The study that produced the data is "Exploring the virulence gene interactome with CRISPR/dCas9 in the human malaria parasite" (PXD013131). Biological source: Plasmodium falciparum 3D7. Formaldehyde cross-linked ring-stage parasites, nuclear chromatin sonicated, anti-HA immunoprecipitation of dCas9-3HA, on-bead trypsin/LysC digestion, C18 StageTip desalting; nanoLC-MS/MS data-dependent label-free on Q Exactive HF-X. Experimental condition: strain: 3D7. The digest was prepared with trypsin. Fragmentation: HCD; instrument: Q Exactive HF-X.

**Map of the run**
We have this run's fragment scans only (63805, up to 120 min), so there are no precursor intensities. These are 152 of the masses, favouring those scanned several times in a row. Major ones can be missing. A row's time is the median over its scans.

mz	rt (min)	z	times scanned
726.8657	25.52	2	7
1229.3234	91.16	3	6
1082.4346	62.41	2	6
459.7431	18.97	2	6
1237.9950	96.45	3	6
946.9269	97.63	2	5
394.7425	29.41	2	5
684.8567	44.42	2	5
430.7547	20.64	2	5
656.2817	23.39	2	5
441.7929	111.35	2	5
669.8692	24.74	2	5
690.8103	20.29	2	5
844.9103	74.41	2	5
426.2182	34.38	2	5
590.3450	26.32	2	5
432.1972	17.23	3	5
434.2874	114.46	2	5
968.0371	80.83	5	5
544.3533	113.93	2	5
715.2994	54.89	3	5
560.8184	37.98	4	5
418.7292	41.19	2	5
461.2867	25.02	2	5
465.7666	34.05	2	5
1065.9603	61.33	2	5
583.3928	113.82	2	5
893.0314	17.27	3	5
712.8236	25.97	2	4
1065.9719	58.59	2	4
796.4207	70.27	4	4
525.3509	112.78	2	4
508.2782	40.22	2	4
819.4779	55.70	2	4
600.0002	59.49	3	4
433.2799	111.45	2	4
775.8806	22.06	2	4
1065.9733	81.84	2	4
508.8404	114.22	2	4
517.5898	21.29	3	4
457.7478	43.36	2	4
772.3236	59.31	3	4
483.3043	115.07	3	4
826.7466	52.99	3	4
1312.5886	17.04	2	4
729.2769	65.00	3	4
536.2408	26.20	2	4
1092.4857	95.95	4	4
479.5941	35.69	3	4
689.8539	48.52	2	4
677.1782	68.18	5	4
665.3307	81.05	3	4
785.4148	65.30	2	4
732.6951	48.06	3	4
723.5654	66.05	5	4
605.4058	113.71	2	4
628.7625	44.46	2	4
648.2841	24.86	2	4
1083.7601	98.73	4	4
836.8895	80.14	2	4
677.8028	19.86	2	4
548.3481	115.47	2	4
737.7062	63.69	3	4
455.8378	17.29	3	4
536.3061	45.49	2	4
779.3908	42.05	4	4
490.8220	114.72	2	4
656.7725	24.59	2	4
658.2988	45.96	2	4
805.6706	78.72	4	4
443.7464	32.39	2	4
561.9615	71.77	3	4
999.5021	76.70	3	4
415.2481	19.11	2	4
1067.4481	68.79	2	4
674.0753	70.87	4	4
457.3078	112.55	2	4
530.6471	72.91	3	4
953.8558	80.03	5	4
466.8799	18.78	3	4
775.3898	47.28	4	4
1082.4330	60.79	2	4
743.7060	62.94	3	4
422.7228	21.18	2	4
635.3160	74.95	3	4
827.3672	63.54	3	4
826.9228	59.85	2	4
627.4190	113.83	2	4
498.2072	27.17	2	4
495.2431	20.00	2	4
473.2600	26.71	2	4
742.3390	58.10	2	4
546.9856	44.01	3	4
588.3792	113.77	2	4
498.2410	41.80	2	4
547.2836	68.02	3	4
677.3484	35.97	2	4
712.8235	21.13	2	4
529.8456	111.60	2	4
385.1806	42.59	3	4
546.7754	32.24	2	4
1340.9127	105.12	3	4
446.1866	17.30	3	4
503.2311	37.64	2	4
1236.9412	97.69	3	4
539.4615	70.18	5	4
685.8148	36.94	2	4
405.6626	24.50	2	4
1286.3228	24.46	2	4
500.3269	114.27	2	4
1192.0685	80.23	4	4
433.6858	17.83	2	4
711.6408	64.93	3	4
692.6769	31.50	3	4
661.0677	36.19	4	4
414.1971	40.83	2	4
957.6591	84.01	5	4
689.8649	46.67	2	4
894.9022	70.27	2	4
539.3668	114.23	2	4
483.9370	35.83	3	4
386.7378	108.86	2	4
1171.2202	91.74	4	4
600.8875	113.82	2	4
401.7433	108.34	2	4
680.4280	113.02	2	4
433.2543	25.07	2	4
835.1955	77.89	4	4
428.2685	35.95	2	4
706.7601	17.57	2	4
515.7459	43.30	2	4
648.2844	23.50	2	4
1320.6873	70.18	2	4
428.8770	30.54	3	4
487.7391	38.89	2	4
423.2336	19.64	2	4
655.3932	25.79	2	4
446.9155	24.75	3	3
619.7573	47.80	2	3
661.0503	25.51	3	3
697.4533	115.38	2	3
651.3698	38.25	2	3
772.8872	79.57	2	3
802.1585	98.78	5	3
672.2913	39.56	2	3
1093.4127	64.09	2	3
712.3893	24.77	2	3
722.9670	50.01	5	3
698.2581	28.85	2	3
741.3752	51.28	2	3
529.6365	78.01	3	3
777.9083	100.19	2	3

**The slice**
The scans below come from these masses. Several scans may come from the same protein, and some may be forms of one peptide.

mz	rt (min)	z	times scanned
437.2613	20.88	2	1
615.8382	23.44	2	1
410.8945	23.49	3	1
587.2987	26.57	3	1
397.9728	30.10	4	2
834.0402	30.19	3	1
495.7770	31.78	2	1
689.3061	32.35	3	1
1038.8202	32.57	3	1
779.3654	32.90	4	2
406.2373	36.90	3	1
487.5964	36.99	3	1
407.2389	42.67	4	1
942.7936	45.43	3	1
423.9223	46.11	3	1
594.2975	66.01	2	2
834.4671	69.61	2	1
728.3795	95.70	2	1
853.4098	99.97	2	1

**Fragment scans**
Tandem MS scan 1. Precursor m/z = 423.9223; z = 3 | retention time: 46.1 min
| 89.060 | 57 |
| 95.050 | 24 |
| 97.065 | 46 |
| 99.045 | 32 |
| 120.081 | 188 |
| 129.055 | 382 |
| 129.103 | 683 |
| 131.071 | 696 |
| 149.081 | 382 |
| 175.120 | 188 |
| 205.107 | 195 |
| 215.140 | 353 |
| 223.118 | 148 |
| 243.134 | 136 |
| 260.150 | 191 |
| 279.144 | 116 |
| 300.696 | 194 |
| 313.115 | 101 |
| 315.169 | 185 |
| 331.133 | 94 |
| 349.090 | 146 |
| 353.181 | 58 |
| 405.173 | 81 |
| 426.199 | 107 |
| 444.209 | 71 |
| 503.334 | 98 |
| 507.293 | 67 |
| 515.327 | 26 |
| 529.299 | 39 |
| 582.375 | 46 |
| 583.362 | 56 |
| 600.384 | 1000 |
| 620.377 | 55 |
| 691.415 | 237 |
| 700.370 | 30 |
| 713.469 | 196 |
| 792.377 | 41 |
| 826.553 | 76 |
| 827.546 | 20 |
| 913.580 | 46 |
Assignments: y1 +R = 175.12 | y4 +SLK = 503.33 | y5 +P = 600.38 | y5^2 = 300.70 | y6 +L = 713.47 | y7 +L = 826.55 | y8 +S = 913.58 | b2 +IE = 243.13 | b4 +NS = 444.21 | y5-H2O = 582.38 | y5-NH3 = 583.36 | b4-H2O = 426.20 | a2 = 215.14 | int NSL = 315.17
Best match: IENSLLPSLKR - 0.99
Source protein: 60S ribosomal protein L38 (PF3D7_1130100, Q8II62)

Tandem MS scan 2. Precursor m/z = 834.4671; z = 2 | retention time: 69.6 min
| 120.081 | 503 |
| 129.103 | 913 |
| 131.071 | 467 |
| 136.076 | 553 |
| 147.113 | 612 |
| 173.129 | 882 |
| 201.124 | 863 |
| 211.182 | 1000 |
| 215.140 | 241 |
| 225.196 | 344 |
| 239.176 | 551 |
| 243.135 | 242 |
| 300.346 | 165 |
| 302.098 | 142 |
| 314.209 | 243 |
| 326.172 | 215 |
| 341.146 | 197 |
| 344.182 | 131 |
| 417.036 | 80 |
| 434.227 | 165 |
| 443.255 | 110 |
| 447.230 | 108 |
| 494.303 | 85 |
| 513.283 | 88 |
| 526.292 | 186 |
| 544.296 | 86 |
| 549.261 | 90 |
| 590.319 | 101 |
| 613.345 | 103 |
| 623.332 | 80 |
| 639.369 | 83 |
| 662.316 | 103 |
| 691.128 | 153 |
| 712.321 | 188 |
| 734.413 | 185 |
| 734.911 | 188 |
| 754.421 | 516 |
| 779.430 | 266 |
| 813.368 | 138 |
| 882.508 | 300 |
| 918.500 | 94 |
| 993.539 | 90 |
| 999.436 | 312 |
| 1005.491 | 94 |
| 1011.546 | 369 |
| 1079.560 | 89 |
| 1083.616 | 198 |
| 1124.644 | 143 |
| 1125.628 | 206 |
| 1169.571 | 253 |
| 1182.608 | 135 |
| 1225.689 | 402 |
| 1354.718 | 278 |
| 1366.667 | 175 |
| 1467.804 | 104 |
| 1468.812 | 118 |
Assignments: y1 +K = 147.11 | y4 +SFI = 494.30 | y6 +PY = 754.42 | y7 +K = 882.51 | y8 +E = 1011.55 | y9 +I = 1124.64 | y10 +T = 1225.69 | y10^2 = 613.35 | y11 +E = 1354.72 | y12 +I = 1467.80 | y12^2 = 734.41 | b2 +SI = 201.12 | b3 +I = 314.21 | b4 +E = 443.26 | b5 +T = 544.30 | y1-H2O = 129.10 | y8-H2O = 993.54 | b5-H2O = 526.29 | b6-H2O = 639.37 | a2 = 173.13 | int TI = 215.14 | int IE = 243.14 | int IET-H2O = 326.17 | int IET = 344.18 | immonium F = 120.08 | immonium Y = 136.08 | y12^2+i = 734.91 | y12+i = 1468.81
Best match: SIIETIEKPYSFIK - 0.99
Source protein: Protein transport protein SEC22 (PF3D7_0320100, O97323)

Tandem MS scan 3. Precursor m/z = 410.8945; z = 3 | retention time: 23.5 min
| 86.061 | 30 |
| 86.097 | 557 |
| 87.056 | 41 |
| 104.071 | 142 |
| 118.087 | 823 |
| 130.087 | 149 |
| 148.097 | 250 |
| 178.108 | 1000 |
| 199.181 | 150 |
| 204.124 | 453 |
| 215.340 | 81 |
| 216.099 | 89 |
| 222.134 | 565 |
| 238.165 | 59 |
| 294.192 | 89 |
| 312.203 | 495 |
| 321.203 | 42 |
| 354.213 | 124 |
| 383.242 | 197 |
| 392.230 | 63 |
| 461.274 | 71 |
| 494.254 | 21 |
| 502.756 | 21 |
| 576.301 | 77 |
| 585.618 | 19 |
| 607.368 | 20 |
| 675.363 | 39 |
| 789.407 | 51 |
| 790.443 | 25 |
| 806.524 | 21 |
Assignments: y4 = 461.27 | y5 +D = 576.30 | y6 +V = 675.36 | y7 +N = 789.41 | y9^2 +NT = 502.76 | y1-NH3 = 130.09 | y4-H2O^2 = 222.13 | a2 = 199.18 | immonium L/I = 86.10 | immonium N = 87.06
Best match: ILNTNVDGKEK - 0.99
Source protein: 40S ribosomal protein S18, putative (PF3D7_1126200, Q8IIA2)

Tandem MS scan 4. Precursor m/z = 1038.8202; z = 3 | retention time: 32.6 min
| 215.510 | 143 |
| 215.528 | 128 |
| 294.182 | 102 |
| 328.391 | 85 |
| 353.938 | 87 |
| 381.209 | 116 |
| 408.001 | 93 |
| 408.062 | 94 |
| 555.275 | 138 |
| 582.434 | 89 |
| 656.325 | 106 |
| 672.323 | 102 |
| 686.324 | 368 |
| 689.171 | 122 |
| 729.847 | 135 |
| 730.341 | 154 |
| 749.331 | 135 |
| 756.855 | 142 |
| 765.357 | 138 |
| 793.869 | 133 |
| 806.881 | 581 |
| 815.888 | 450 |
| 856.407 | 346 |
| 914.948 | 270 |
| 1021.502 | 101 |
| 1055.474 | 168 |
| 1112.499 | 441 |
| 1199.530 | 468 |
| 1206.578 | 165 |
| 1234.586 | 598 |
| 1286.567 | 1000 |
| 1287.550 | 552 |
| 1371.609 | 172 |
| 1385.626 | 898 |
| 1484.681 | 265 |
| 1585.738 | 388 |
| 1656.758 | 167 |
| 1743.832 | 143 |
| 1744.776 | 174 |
Assignments: y2 +FK = 294.18 | y3 +S = 381.21 | y5 +SS = 555.28 | y6 +T = 656.33 | y10 = 1055.47 | y11 +G = 1112.50 | y12 +S = 1199.53 | y13 +S = 1286.57 | y14 +V = 1385.63 | y15 +V = 1484.68 | y16 +T = 1585.74 | y17 +A = 1656.76 | y18 +S = 1743.83 | b6 = 749.33 | b11 = 1234.59 | b12^2 +H = 686.32 | b13^2 +S = 729.85 | b14^2 +A = 765.36 | b15^2 +T = 815.89 | b17^2 +VV = 914.95 | b14-NH3^2 = 756.86 | b15-H2O^2 = 806.88 | b16-H2O^2 = 856.41 | b20-H2O^2 = 1021.50 | a11 = 1206.58
Best match: NSYNNRPSTSIHSATVVSSGGNNNTSSSFK - 0.99
Source protein: NTF2 domain-containing protein (PF3D7_1423700, Q8ILL5)

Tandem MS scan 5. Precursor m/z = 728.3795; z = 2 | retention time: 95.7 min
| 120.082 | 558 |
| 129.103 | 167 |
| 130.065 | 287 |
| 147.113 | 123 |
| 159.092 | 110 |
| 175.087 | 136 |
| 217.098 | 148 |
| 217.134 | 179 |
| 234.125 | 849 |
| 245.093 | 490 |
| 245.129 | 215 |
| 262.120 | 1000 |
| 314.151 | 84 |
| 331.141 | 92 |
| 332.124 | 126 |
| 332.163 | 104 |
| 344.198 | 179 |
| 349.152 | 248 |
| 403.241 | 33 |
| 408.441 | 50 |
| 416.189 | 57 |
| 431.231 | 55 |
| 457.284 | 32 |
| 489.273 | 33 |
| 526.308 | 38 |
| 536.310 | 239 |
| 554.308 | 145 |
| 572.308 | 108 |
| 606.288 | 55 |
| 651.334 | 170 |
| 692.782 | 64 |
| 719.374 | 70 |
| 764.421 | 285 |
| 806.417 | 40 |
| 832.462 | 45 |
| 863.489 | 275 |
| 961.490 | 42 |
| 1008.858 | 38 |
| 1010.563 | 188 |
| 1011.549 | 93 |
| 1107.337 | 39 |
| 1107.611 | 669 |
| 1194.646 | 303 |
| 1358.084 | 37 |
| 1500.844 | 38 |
Assignments: y1 +K = 147.11 | y4 +FLE = 536.31 | y5 +D = 651.33 | y6 +L = 764.42 | y7 +V = 863.49 | y8 +F = 1010.56 | y9 +P = 1107.61 | y9^2 = 554.31 | y10 +S = 1194.65 | b2 +NF = 262.12 | b3 +S = 349.15 | y1-H2O = 129.10 | b2-NH3 = 245.09 | b3-H2O = 331.14 | b3-NH3 = 332.12 | a2 = 234.13 | precursor-H2O^2 = 719.37 | int PF-CO = 217.13 | int PF = 245.13 | int FSP-H2O = 314.15 | int FSP = 332.16 | int PFV = 344.20 | int SPFV = 431.23 | int PFVL = 457.28 | int LDFL = 489.27 | int PFVLD = 572.31 | immonium F = 120.08
Best match: NFSPFVLDFLEK - 0.99
Source protein: Protein kinase, putative (PF3D7_0321400, C0H482)

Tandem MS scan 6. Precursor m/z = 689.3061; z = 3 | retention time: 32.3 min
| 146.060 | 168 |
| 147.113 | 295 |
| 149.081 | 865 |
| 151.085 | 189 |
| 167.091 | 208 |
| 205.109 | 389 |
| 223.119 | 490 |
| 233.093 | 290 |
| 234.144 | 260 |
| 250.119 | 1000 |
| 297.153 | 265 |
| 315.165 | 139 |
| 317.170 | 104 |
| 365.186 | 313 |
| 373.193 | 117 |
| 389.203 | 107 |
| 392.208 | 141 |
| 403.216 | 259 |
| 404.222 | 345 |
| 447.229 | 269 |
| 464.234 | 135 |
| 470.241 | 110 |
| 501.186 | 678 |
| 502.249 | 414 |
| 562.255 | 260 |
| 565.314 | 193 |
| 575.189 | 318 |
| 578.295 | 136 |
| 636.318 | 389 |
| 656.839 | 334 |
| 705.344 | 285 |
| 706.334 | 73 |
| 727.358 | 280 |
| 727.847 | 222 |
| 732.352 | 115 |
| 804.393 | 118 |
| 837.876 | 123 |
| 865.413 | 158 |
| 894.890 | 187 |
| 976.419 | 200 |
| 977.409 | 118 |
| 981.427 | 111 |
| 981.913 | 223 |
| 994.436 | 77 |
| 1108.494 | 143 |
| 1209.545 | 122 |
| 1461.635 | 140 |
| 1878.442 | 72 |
Assignments: y1 +K = 147.11 | y2 +S = 234.14 | y3 +M = 365.19 | y4 +H = 502.25 | y7 +SYL = 865.41 | y9 +NE = 1108.49 | y10 +T = 1209.55 | y12 +DH = 1461.64 | y14^2 +NV = 837.88 | y15^2 +N = 894.89 | y16^2 +Y = 976.42 | a2 = 250.12
Best match: NYNNVDHTNESYLHMSK - 0.99
Source protein: NTF2 domain-containing protein (PF3D7_1423700, Q8ILL5)

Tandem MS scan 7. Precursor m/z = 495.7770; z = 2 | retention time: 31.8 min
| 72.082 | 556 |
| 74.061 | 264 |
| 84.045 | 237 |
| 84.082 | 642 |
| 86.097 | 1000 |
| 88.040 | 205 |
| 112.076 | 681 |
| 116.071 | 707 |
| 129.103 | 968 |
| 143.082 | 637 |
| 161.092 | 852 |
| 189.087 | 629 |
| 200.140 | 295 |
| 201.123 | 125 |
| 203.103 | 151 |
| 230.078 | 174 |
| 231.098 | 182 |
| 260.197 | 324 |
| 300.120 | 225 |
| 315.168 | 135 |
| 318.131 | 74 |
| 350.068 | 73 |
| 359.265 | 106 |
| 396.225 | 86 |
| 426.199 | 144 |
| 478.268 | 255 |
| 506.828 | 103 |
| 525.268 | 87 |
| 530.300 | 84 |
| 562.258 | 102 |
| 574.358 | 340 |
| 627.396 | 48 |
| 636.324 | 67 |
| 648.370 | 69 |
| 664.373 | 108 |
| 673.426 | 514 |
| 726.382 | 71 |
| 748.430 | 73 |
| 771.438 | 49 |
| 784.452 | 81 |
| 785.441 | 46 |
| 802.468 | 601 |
Assignments: y2 +LK = 260.20 | y3 +V = 359.27 | y5 +NT = 574.36 | y6 +V = 673.43 | y7 +E = 802.47 | b2 +ST = 189.09 | b3 +E = 318.13 | y1-H2O = 129.10 | y7-H2O = 784.45 | y7-NH3 = 785.44 | b3-H2O = 300.12 | a2 = 161.09 | int TV = 201.12 | int TE-CO = 203.10 | int TE = 231.10 | int VNT = 315.17 | immonium V = 72.08 | immonium T = 74.06 | immonium E-H2O = 84.05 | immonium K-NH3 = 84.08 | immonium L/I = 86.10
Best match: STEVNTVLK - 0.99
Source protein: NTF2 domain-containing protein (PF3D7_1423700, Q8ILL5)

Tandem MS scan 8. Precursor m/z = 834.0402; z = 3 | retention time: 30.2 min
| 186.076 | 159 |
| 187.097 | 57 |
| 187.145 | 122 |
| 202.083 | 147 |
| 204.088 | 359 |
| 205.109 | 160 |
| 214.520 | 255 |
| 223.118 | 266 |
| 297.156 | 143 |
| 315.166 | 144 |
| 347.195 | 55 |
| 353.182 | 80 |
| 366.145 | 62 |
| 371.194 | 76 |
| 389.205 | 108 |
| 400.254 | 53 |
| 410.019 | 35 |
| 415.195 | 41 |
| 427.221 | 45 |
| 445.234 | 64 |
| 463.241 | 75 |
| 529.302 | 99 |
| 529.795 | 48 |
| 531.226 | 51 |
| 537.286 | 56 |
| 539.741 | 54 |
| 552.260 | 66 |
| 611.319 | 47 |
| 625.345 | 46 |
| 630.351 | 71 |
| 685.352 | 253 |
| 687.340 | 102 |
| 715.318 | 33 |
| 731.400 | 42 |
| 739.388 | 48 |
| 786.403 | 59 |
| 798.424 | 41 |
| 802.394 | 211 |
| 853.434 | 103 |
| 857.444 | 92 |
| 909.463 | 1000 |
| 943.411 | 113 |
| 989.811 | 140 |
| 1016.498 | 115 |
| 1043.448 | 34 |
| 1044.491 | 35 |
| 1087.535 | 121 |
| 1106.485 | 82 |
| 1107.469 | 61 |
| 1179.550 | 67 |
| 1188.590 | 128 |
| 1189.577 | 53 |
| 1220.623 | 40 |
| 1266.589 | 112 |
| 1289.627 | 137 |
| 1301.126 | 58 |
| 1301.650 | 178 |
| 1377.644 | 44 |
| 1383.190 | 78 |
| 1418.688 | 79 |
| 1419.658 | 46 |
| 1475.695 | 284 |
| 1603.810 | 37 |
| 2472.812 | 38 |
Assignments: y5 = 625.35 | y6 +N = 739.39 | y7 +N = 853.43 | y7^2 = 427.22 | y8 +Y = 1016.50 | y9 +Y = 1179.55 | y10 +S = 1266.59 | b2 +NS = 202.08 | b4 +NV = 415.20 | b5 +H = 552.26 | b6 +Y = 715.32 | b8 +NN = 943.41 | b9 +Y = 1106.49 | y11-NH3 = 1377.64
Best match: NSNVHYNNYQSYYNNHNVQK - 0.99
Source protein: NTF2 domain-containing protein (PF3D7_1423700, Q8ILL5)

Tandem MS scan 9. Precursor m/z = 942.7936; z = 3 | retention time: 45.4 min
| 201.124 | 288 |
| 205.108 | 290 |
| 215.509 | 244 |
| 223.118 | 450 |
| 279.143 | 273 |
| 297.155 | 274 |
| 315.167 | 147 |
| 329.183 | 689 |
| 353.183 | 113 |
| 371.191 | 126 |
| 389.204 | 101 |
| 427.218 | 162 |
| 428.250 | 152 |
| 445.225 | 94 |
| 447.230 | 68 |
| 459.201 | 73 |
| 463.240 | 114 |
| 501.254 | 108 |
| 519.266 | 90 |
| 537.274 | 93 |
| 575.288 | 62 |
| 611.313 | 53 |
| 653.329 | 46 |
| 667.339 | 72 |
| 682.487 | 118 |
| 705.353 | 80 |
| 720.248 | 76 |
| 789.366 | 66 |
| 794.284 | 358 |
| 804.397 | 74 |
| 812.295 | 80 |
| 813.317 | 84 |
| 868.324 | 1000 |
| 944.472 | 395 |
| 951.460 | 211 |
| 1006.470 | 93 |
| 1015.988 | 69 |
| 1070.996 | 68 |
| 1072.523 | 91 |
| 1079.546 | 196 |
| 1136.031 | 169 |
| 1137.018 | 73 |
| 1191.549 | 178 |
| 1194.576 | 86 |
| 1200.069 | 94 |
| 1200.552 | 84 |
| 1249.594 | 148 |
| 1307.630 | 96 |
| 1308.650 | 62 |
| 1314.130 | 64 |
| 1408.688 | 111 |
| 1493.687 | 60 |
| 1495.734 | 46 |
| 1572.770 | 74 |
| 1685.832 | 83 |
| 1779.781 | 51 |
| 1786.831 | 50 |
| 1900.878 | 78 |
Assignments: y7 = 804.40 | y8 +F = 951.46 | y9 +K = 1079.55 | y10 +D = 1194.58 | y12 +TL = 1408.69 | y14 +NY = 1685.83 | y15 +T = 1786.83 | y16 +N = 1900.88 | y19^2 +NQQ = 1136.03 | y20^2 +Q = 1200.07 | y21^2 +V = 1249.59 | b2 +SI = 201.12 | b3 +Q = 329.18 | b4 +V = 428.25 | y17-NH3^2 = 1006.47 | y20-NH3^2 = 1191.55 | b6-NH3 = 653.33
Best match: SIQVQNQQNTNYTLDKFNNTQEAK - 0.99
Source protein: Vesicle transport v-SNARE protein VTI1, putative (PF3D7_1236000, Q8I563)

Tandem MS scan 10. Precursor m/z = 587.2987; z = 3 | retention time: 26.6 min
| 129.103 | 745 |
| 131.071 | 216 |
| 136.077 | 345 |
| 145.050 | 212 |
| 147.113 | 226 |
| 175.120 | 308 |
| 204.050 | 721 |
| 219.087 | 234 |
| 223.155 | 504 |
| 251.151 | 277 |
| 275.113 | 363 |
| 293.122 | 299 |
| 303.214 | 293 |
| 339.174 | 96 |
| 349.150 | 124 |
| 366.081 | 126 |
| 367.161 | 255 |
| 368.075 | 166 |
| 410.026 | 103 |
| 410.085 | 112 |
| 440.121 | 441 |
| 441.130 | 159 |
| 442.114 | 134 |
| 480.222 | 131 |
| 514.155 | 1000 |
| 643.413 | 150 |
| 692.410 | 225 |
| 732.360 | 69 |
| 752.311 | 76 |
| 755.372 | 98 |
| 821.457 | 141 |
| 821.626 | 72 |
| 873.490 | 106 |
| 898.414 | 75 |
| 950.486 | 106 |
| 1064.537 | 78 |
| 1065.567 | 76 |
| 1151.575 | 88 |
Assignments: y1 +R = 175.12 | y2 +K = 303.21 | y5 +LFE = 692.41 | y6 +E = 821.46 | y7 +E = 950.49 | y8 +N = 1064.54 | y9 +S = 1151.58 | b2 +HI = 251.15 | b4 +ND = 480.22 | b6-H2O^2 = 339.17 | a2 = 223.16
Best match: HINDKSNEELFEKR picked at isotope +1 - 0.99
Source protein: 26S proteasome regulatory subunit RPN6 (PF3D7_1402300, Q8IM66)

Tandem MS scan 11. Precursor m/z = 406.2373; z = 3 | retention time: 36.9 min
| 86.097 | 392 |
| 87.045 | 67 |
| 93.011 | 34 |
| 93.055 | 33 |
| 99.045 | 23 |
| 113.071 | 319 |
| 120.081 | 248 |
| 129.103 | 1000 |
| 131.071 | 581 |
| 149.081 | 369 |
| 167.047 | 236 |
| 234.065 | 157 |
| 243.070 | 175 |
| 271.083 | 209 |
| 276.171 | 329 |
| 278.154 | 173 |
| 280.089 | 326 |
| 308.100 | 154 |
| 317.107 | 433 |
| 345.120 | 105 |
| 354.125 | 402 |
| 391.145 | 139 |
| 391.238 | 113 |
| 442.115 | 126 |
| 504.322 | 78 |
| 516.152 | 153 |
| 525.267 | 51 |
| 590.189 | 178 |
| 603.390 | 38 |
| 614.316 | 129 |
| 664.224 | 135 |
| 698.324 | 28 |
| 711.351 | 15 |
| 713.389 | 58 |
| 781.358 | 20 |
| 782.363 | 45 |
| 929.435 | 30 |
Assignments: y2 +MK = 278.15 | y3 +I = 391.24 | y4 +I = 504.32 | y5 +V = 603.39 | b6 = 614.32 | b7 +V = 713.39 | y1-H2O = 129.10 | b5-H2O = 525.27 | immonium L/I = 86.10
Best match: KPDTTAVIIMK - 0.90
Source protein: 60S ribosomal protein L38 (PF3D7_1130100, Q8II62)

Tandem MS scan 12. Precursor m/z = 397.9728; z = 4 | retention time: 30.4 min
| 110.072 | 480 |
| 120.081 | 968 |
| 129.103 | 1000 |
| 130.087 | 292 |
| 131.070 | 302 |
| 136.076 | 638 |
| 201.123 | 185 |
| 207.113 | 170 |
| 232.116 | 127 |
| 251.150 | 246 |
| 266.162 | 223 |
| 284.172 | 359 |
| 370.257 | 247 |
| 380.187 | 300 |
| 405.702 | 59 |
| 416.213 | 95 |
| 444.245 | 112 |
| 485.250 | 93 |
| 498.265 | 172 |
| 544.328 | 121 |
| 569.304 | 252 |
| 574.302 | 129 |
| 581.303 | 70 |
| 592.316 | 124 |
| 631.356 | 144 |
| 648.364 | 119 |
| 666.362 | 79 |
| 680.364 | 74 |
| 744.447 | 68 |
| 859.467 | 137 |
Assignments: y2 +HK = 284.17 | y4 +FL = 544.33 | y5 +S = 631.36 | y6 +I = 744.45 | y7 +D = 859.47 | y12^2 = 680.36 | b4 = 416.21 | y1-H2O = 129.10 | y1-NH3 = 130.09 | y2-H2O = 266.16 | int EVSK = 444.25 | int SFLH = 485.25 | immonium H = 110.07 | immonium F = 120.08
Best match: KTGEVSKDISFLHK - 0.99
Source protein: 60S ribosomal protein L27 (PF3D7_1460700, Q8IKM5)

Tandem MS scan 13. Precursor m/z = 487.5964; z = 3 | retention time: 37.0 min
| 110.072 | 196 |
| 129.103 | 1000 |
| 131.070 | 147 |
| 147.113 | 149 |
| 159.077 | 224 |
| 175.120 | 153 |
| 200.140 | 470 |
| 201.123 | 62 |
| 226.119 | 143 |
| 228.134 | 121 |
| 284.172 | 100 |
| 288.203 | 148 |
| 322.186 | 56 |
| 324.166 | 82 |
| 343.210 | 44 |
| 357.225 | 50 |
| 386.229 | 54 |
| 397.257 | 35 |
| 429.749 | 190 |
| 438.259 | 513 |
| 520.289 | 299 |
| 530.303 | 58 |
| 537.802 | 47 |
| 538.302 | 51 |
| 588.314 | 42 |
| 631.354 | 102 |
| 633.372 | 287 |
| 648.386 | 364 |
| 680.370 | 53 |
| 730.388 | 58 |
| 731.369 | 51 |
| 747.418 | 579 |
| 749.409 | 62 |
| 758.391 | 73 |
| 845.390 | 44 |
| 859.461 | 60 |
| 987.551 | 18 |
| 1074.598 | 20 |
Relative to scan 12, this peptide measures about 128.09 Da lighter. Recurring here: scan 12's y2, y5 and y12^2.
Assignments: y1 +K = 147.11 | y2 +H = 284.17 | y3 +L = 397.26 | y5 +SF = 631.35 | y9 = 1074.60 | y9^2 = 537.80 | y12^2 +GEV = 680.37 | b2 +TG = 159.08 | y1-H2O = 129.10 | immonium H = 110.07 | y9^2+i = 538.30
Best match: TGEVSKDISFLHK - 0.99
Source protein: 60S ribosomal protein L27 (PF3D7_1460700, Q8IKM5)

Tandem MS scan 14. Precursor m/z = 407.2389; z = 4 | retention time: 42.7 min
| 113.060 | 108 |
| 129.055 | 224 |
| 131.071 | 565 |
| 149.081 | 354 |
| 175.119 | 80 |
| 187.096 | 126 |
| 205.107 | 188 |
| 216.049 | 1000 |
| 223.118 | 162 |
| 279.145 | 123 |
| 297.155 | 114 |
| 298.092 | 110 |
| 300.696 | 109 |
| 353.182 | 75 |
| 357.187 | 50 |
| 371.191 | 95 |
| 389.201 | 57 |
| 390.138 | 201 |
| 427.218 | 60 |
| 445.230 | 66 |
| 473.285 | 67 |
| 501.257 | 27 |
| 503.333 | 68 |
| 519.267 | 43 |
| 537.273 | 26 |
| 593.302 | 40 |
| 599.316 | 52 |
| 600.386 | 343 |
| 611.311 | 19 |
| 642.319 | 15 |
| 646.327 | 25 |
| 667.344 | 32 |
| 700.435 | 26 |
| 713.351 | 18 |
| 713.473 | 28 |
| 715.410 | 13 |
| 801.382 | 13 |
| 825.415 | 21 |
Relative to scan 1, this peptide measures about 356.18 Da heavier. Recurring here: scan 1's y1, y4, y5, y5^2 and y6. Moved by the same mass: that scan's b2 to 599.32 (b5 here).
Assignments: y1 +R = 175.12 | y4 +SLK = 503.33 | y5 +P = 600.39 | y5^2 = 300.70 | y6 +L = 713.47 | b3 +AER = 357.19 | b5 +IE = 599.32 | b6 +N = 713.35
Best match: AERIENSLLPSLKR - 0.99
Source protein: 60S ribosomal protein L38 (PF3D7_1130100, Q8II62)

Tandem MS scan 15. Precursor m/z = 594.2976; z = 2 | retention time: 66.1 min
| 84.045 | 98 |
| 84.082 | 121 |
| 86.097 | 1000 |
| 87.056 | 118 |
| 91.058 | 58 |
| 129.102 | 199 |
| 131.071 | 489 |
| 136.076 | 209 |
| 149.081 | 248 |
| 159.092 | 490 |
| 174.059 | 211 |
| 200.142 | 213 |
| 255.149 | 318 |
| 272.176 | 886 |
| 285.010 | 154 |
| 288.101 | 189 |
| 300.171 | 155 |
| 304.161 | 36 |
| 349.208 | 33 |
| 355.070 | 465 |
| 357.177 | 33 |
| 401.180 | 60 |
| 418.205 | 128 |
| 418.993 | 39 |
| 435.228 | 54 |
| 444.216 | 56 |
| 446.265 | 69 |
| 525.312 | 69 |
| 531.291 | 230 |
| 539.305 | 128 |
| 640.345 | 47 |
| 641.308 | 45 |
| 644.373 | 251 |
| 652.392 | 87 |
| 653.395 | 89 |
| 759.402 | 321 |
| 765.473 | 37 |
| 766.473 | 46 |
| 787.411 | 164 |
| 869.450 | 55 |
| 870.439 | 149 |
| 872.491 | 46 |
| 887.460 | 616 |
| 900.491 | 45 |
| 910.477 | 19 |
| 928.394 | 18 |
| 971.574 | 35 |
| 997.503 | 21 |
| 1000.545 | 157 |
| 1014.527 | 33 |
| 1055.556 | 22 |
Assignments: y4 = 525.31 | y5 +D = 640.35 | y6 +F = 787.41 | y7 +I = 900.49 | y8 +N = 1014.53 | b1 +[Acetyl]-M = 174.06 | b2 +N = 288.10 | b3 +I = 401.18 | b7 = 928.39 | y1-H2O = 129.10 | y8-NH3 = 997.50 | immonium Q-NH3 = 84.05 | immonium K-NH3 = 84.08 | immonium L/I = 86.10 | immonium N = 87.06
Best match: [Acetyl]-MNIFDHQIK - 0.99
Source protein: Adenylosuccinate synthetase (Adss, Q8IDF6)

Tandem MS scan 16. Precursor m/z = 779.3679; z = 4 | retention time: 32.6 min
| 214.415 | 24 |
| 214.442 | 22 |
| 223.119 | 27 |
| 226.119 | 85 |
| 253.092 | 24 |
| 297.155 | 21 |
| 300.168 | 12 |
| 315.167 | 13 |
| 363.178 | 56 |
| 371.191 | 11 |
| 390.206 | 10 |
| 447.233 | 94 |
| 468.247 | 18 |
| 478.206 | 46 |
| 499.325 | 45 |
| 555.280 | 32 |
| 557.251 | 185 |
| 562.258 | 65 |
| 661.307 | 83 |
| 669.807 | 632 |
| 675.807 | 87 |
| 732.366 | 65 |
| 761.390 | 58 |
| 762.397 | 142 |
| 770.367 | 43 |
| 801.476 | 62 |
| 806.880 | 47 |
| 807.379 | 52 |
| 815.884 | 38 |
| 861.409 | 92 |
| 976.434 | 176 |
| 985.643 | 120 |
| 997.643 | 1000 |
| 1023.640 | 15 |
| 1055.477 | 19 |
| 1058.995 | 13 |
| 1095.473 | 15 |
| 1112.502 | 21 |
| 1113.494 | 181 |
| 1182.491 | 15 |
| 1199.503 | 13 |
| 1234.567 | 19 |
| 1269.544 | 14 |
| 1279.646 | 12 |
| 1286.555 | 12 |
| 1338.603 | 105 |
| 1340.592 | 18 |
The same neutral mass as scan 4, in a different charge state and at about the same time. Shared peaks include that scan's b11, b15^2, y5, y10, y11 and y13.
Assignments: y4 = 468.25 | y5 +S = 555.28 | y7 +NT = 770.37 | y10 +GNN = 1055.48 | y11 +G = 1112.50 | y13 +SS = 1286.56 | b11 = 1234.57 | b15^2 = 815.88 | b21^2 = 1059.00 | y11-NH3 = 1095.47 | y12-NH3 = 1182.49 | y13-NH3 = 1269.54 | b15-H2O^2 = 806.88 | b15-NH3^2 = 807.38
Best match: NSYNNRPSTSIHSATVVSSGGNNNTSSSFK - 0.90
Source protein: NTF2 domain-containing protein (PF3D7_1423700, Q8ILL5)

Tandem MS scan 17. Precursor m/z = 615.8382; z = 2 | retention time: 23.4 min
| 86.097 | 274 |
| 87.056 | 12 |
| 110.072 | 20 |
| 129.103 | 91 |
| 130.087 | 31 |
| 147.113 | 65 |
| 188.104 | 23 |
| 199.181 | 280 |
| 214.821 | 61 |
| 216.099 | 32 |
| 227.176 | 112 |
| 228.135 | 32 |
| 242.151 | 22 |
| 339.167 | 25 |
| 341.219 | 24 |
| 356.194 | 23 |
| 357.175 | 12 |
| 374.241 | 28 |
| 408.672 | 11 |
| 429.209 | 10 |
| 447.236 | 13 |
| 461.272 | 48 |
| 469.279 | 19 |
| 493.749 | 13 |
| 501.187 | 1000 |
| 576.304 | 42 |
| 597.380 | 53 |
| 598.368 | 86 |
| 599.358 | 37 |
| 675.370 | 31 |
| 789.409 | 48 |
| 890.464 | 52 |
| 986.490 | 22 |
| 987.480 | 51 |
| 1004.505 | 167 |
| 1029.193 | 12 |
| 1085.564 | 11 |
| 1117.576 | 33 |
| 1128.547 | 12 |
The same neutral mass as scan 3, in a different charge state and at about the same time. Shared peaks include that scan's y4, y5, y6 and y7.
Assignments: y1 +K = 147.11 | y4 +GKE = 461.27 | y5 +D = 576.30 | y6 +V = 675.37 | y7 +N = 789.41 | y8 +T = 890.46 | y9 +N = 1004.51 | y10 +L = 1117.58 | b2 +IL = 227.18 | b3 +N = 341.22 | y1-H2O = 129.10 | y1-NH3 = 130.09 | y9-H2O = 986.49 | y9-NH3 = 987.48 | y9-H2O^2 = 493.75 | a2 = 199.18 | int NT-CO = 188.10 | int NT = 216.10 | int LN = 228.14 | int NTNV = 429.21 | immonium L/I = 86.10 | immonium N = 87.06
Best match: ILNTNVDGKEK - 0.99
Source protein: 40S ribosomal protein S18, putative (PF3D7_1126200, Q8IIA2)

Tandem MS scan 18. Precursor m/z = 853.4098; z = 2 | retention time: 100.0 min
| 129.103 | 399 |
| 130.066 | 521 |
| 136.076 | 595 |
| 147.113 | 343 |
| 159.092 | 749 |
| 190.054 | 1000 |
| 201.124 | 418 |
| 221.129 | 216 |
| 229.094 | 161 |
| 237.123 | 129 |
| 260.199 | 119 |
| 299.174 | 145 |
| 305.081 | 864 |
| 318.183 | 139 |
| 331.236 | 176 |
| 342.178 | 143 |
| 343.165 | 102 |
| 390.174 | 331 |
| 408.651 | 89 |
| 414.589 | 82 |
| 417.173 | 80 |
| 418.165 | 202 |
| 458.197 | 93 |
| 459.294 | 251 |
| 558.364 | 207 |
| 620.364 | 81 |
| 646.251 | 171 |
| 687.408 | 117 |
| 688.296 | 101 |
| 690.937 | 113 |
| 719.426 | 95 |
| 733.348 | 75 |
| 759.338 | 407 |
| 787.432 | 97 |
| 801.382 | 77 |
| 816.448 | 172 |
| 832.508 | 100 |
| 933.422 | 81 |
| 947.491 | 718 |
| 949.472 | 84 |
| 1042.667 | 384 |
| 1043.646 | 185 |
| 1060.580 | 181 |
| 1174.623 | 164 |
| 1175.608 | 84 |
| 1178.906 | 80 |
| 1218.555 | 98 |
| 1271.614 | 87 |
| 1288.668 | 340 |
Assignments: y1 +K = 147.11 | y2 +I = 260.20 | y3 +A = 331.24 | y4 +Q = 459.29 | y5 +V = 558.36 | y6 +E = 687.41 | y7 +E = 816.45 | y8 +M = 947.49 | y9 +I = 1060.58 | y10 +N = 1174.62 | y11 +N = 1288.67 | b1 +[Acetyl]-M[Oxidation] = 190.05 | b2 +D = 305.08 | b3 +I = 418.17 | b5 +NN = 646.25 | b6 +I = 759.34 | y1-H2O = 129.10 | a3 = 390.17 | int NN = 229.09 | int VQA = 299.17 | int INN = 342.18 | int DIN = 343.17
Best match: [Acetyl]-M[Oxidation]DINNIMEEVQAIK - 0.99
Source protein: Eukaryotic translation initiation factor 3 subunit K (PF3D7_0310600.1, Q9NFE6)

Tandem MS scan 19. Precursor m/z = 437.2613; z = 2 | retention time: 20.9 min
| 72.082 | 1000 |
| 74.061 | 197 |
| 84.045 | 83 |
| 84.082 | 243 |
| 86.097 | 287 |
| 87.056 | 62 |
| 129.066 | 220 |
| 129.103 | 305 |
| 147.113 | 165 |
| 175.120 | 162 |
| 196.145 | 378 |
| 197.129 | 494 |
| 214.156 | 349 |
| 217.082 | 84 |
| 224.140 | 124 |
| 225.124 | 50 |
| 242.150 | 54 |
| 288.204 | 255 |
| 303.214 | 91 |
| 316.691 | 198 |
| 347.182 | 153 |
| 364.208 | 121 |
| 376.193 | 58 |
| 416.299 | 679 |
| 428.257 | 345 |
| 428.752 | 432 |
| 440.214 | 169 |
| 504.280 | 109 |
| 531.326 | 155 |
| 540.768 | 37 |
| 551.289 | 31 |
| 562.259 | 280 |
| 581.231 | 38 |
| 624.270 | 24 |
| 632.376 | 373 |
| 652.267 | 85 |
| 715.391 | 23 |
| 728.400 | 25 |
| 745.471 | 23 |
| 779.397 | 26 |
Assignments: y1 +K = 147.11 | y2 +R = 303.21 | y3 +I = 416.30 | y4 +D = 531.33 | y5 +T = 632.38 | y5^2 = 316.69 | b2 +QI = 242.15 | b6^2 = 364.21 | y1-H2O = 129.10 | b2-H2O = 224.14 | b2-NH3 = 225.12 | b4-H2O = 440.21 | a2 = 214.16 | precursor-H2O^2 = 428.26 | precursor-NH3^2 = 428.75 | int TD = 217.08 | immonium T = 74.06 | immonium Q-NH3 = 84.05 | immonium K-NH3 = 84.08 | immonium L/I = 86.10
Best match: QITDIRK - 0.99
Source protein: 60S ribosomal protein L38 (PF3D7_1130100, Q8II62)

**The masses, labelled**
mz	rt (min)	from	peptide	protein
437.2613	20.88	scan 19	QITDIRK	60S ribosomal protein L38 (Q8II62)
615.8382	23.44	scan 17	ILNTNVDGKEK	40S ribosomal protein S18, putative (Q8IIA2)
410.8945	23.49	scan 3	ILNTNVDGKEK	40S ribosomal protein S18, putative (Q8IIA2)
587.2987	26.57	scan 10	HINDKSNEELFEKR picked at isotope +1	26S proteasome regulatory subunit RPN6 (Q8IM66)
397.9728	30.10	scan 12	KTGEVSKDISFLHK	60S ribosomal protein L27 (Q8IKM5)
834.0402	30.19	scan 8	NSNVHYNNYQSYYNNHNVQK	NTF2 domain-containing protein (Q8ILL5)
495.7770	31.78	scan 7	STEVNTVLK	NTF2 domain-containing protein (Q8ILL5)
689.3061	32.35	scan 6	NYNNVDHTNESYLHMSK	NTF2 domain-containing protein (Q8ILL5)
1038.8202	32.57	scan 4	NSYNNRPSTSIHSATVVSSGGNNNTSSSFK	NTF2 domain-containing protein (Q8ILL5)
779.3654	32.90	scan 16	NSYNNRPSTSIHSATVVSSGGNNNTSSSFK	NTF2 domain-containing protein (Q8ILL5)
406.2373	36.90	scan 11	KPDTTAVIIMK	60S ribosomal protein L38 (Q8II62)
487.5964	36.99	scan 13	TGEVSKDISFLHK	60S ribosomal protein L27 (Q8IKM5)
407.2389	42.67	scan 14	AERIENSLLPSLKR	60S ribosomal protein L38 (Q8II62)
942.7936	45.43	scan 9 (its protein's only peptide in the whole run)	SIQVQNQQNTNYTLDKFNNTQEAK	Vesicle transport v-SNARE protein VTI1, putative (Q8I563) (rests on one peptide)
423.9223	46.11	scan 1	IENSLLPSLKR	60S ribosomal protein L38 (Q8II62)
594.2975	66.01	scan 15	[Acetyl]-MNIFDHQIK	Adss
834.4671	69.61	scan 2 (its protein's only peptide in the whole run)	SIIETIEKPYSFIK	Protein transport protein SEC22 (O97323) (rests on one peptide)
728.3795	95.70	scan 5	NFSPFVLDFLEK	Protein kinase, putative (C0H482)
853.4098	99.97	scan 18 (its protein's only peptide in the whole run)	[Acetyl]-M[Oxidation]DINNIMEEVQAIK	Eukaryotic translation initiation factor 3 subunit K (Q9NFE6) (rests on one peptide)

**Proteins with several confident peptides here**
- Scans 1, 11, 14 and 19: 4 peptides of 60S ribosomal protein L38 (PF3D7_1130100, Q8II62). These scans cover residues 4-10, 17-27 and 60-73 of its 87 residues.
- Scans 4, 6, 7, 8 and 16: 4 peptides of NTF2 domain-containing protein (PF3D7_1423700, Q8ILL5). These scans cover residues 314-350, 1234-1242 and 1520-1549 of its 1558 residues.
- Scans 12 and 13: 2 peptides of 60S ribosomal protein L27 (PF3D7_1460700, Q8IKM5). These scans cover residues 129-142 of its 146 residues.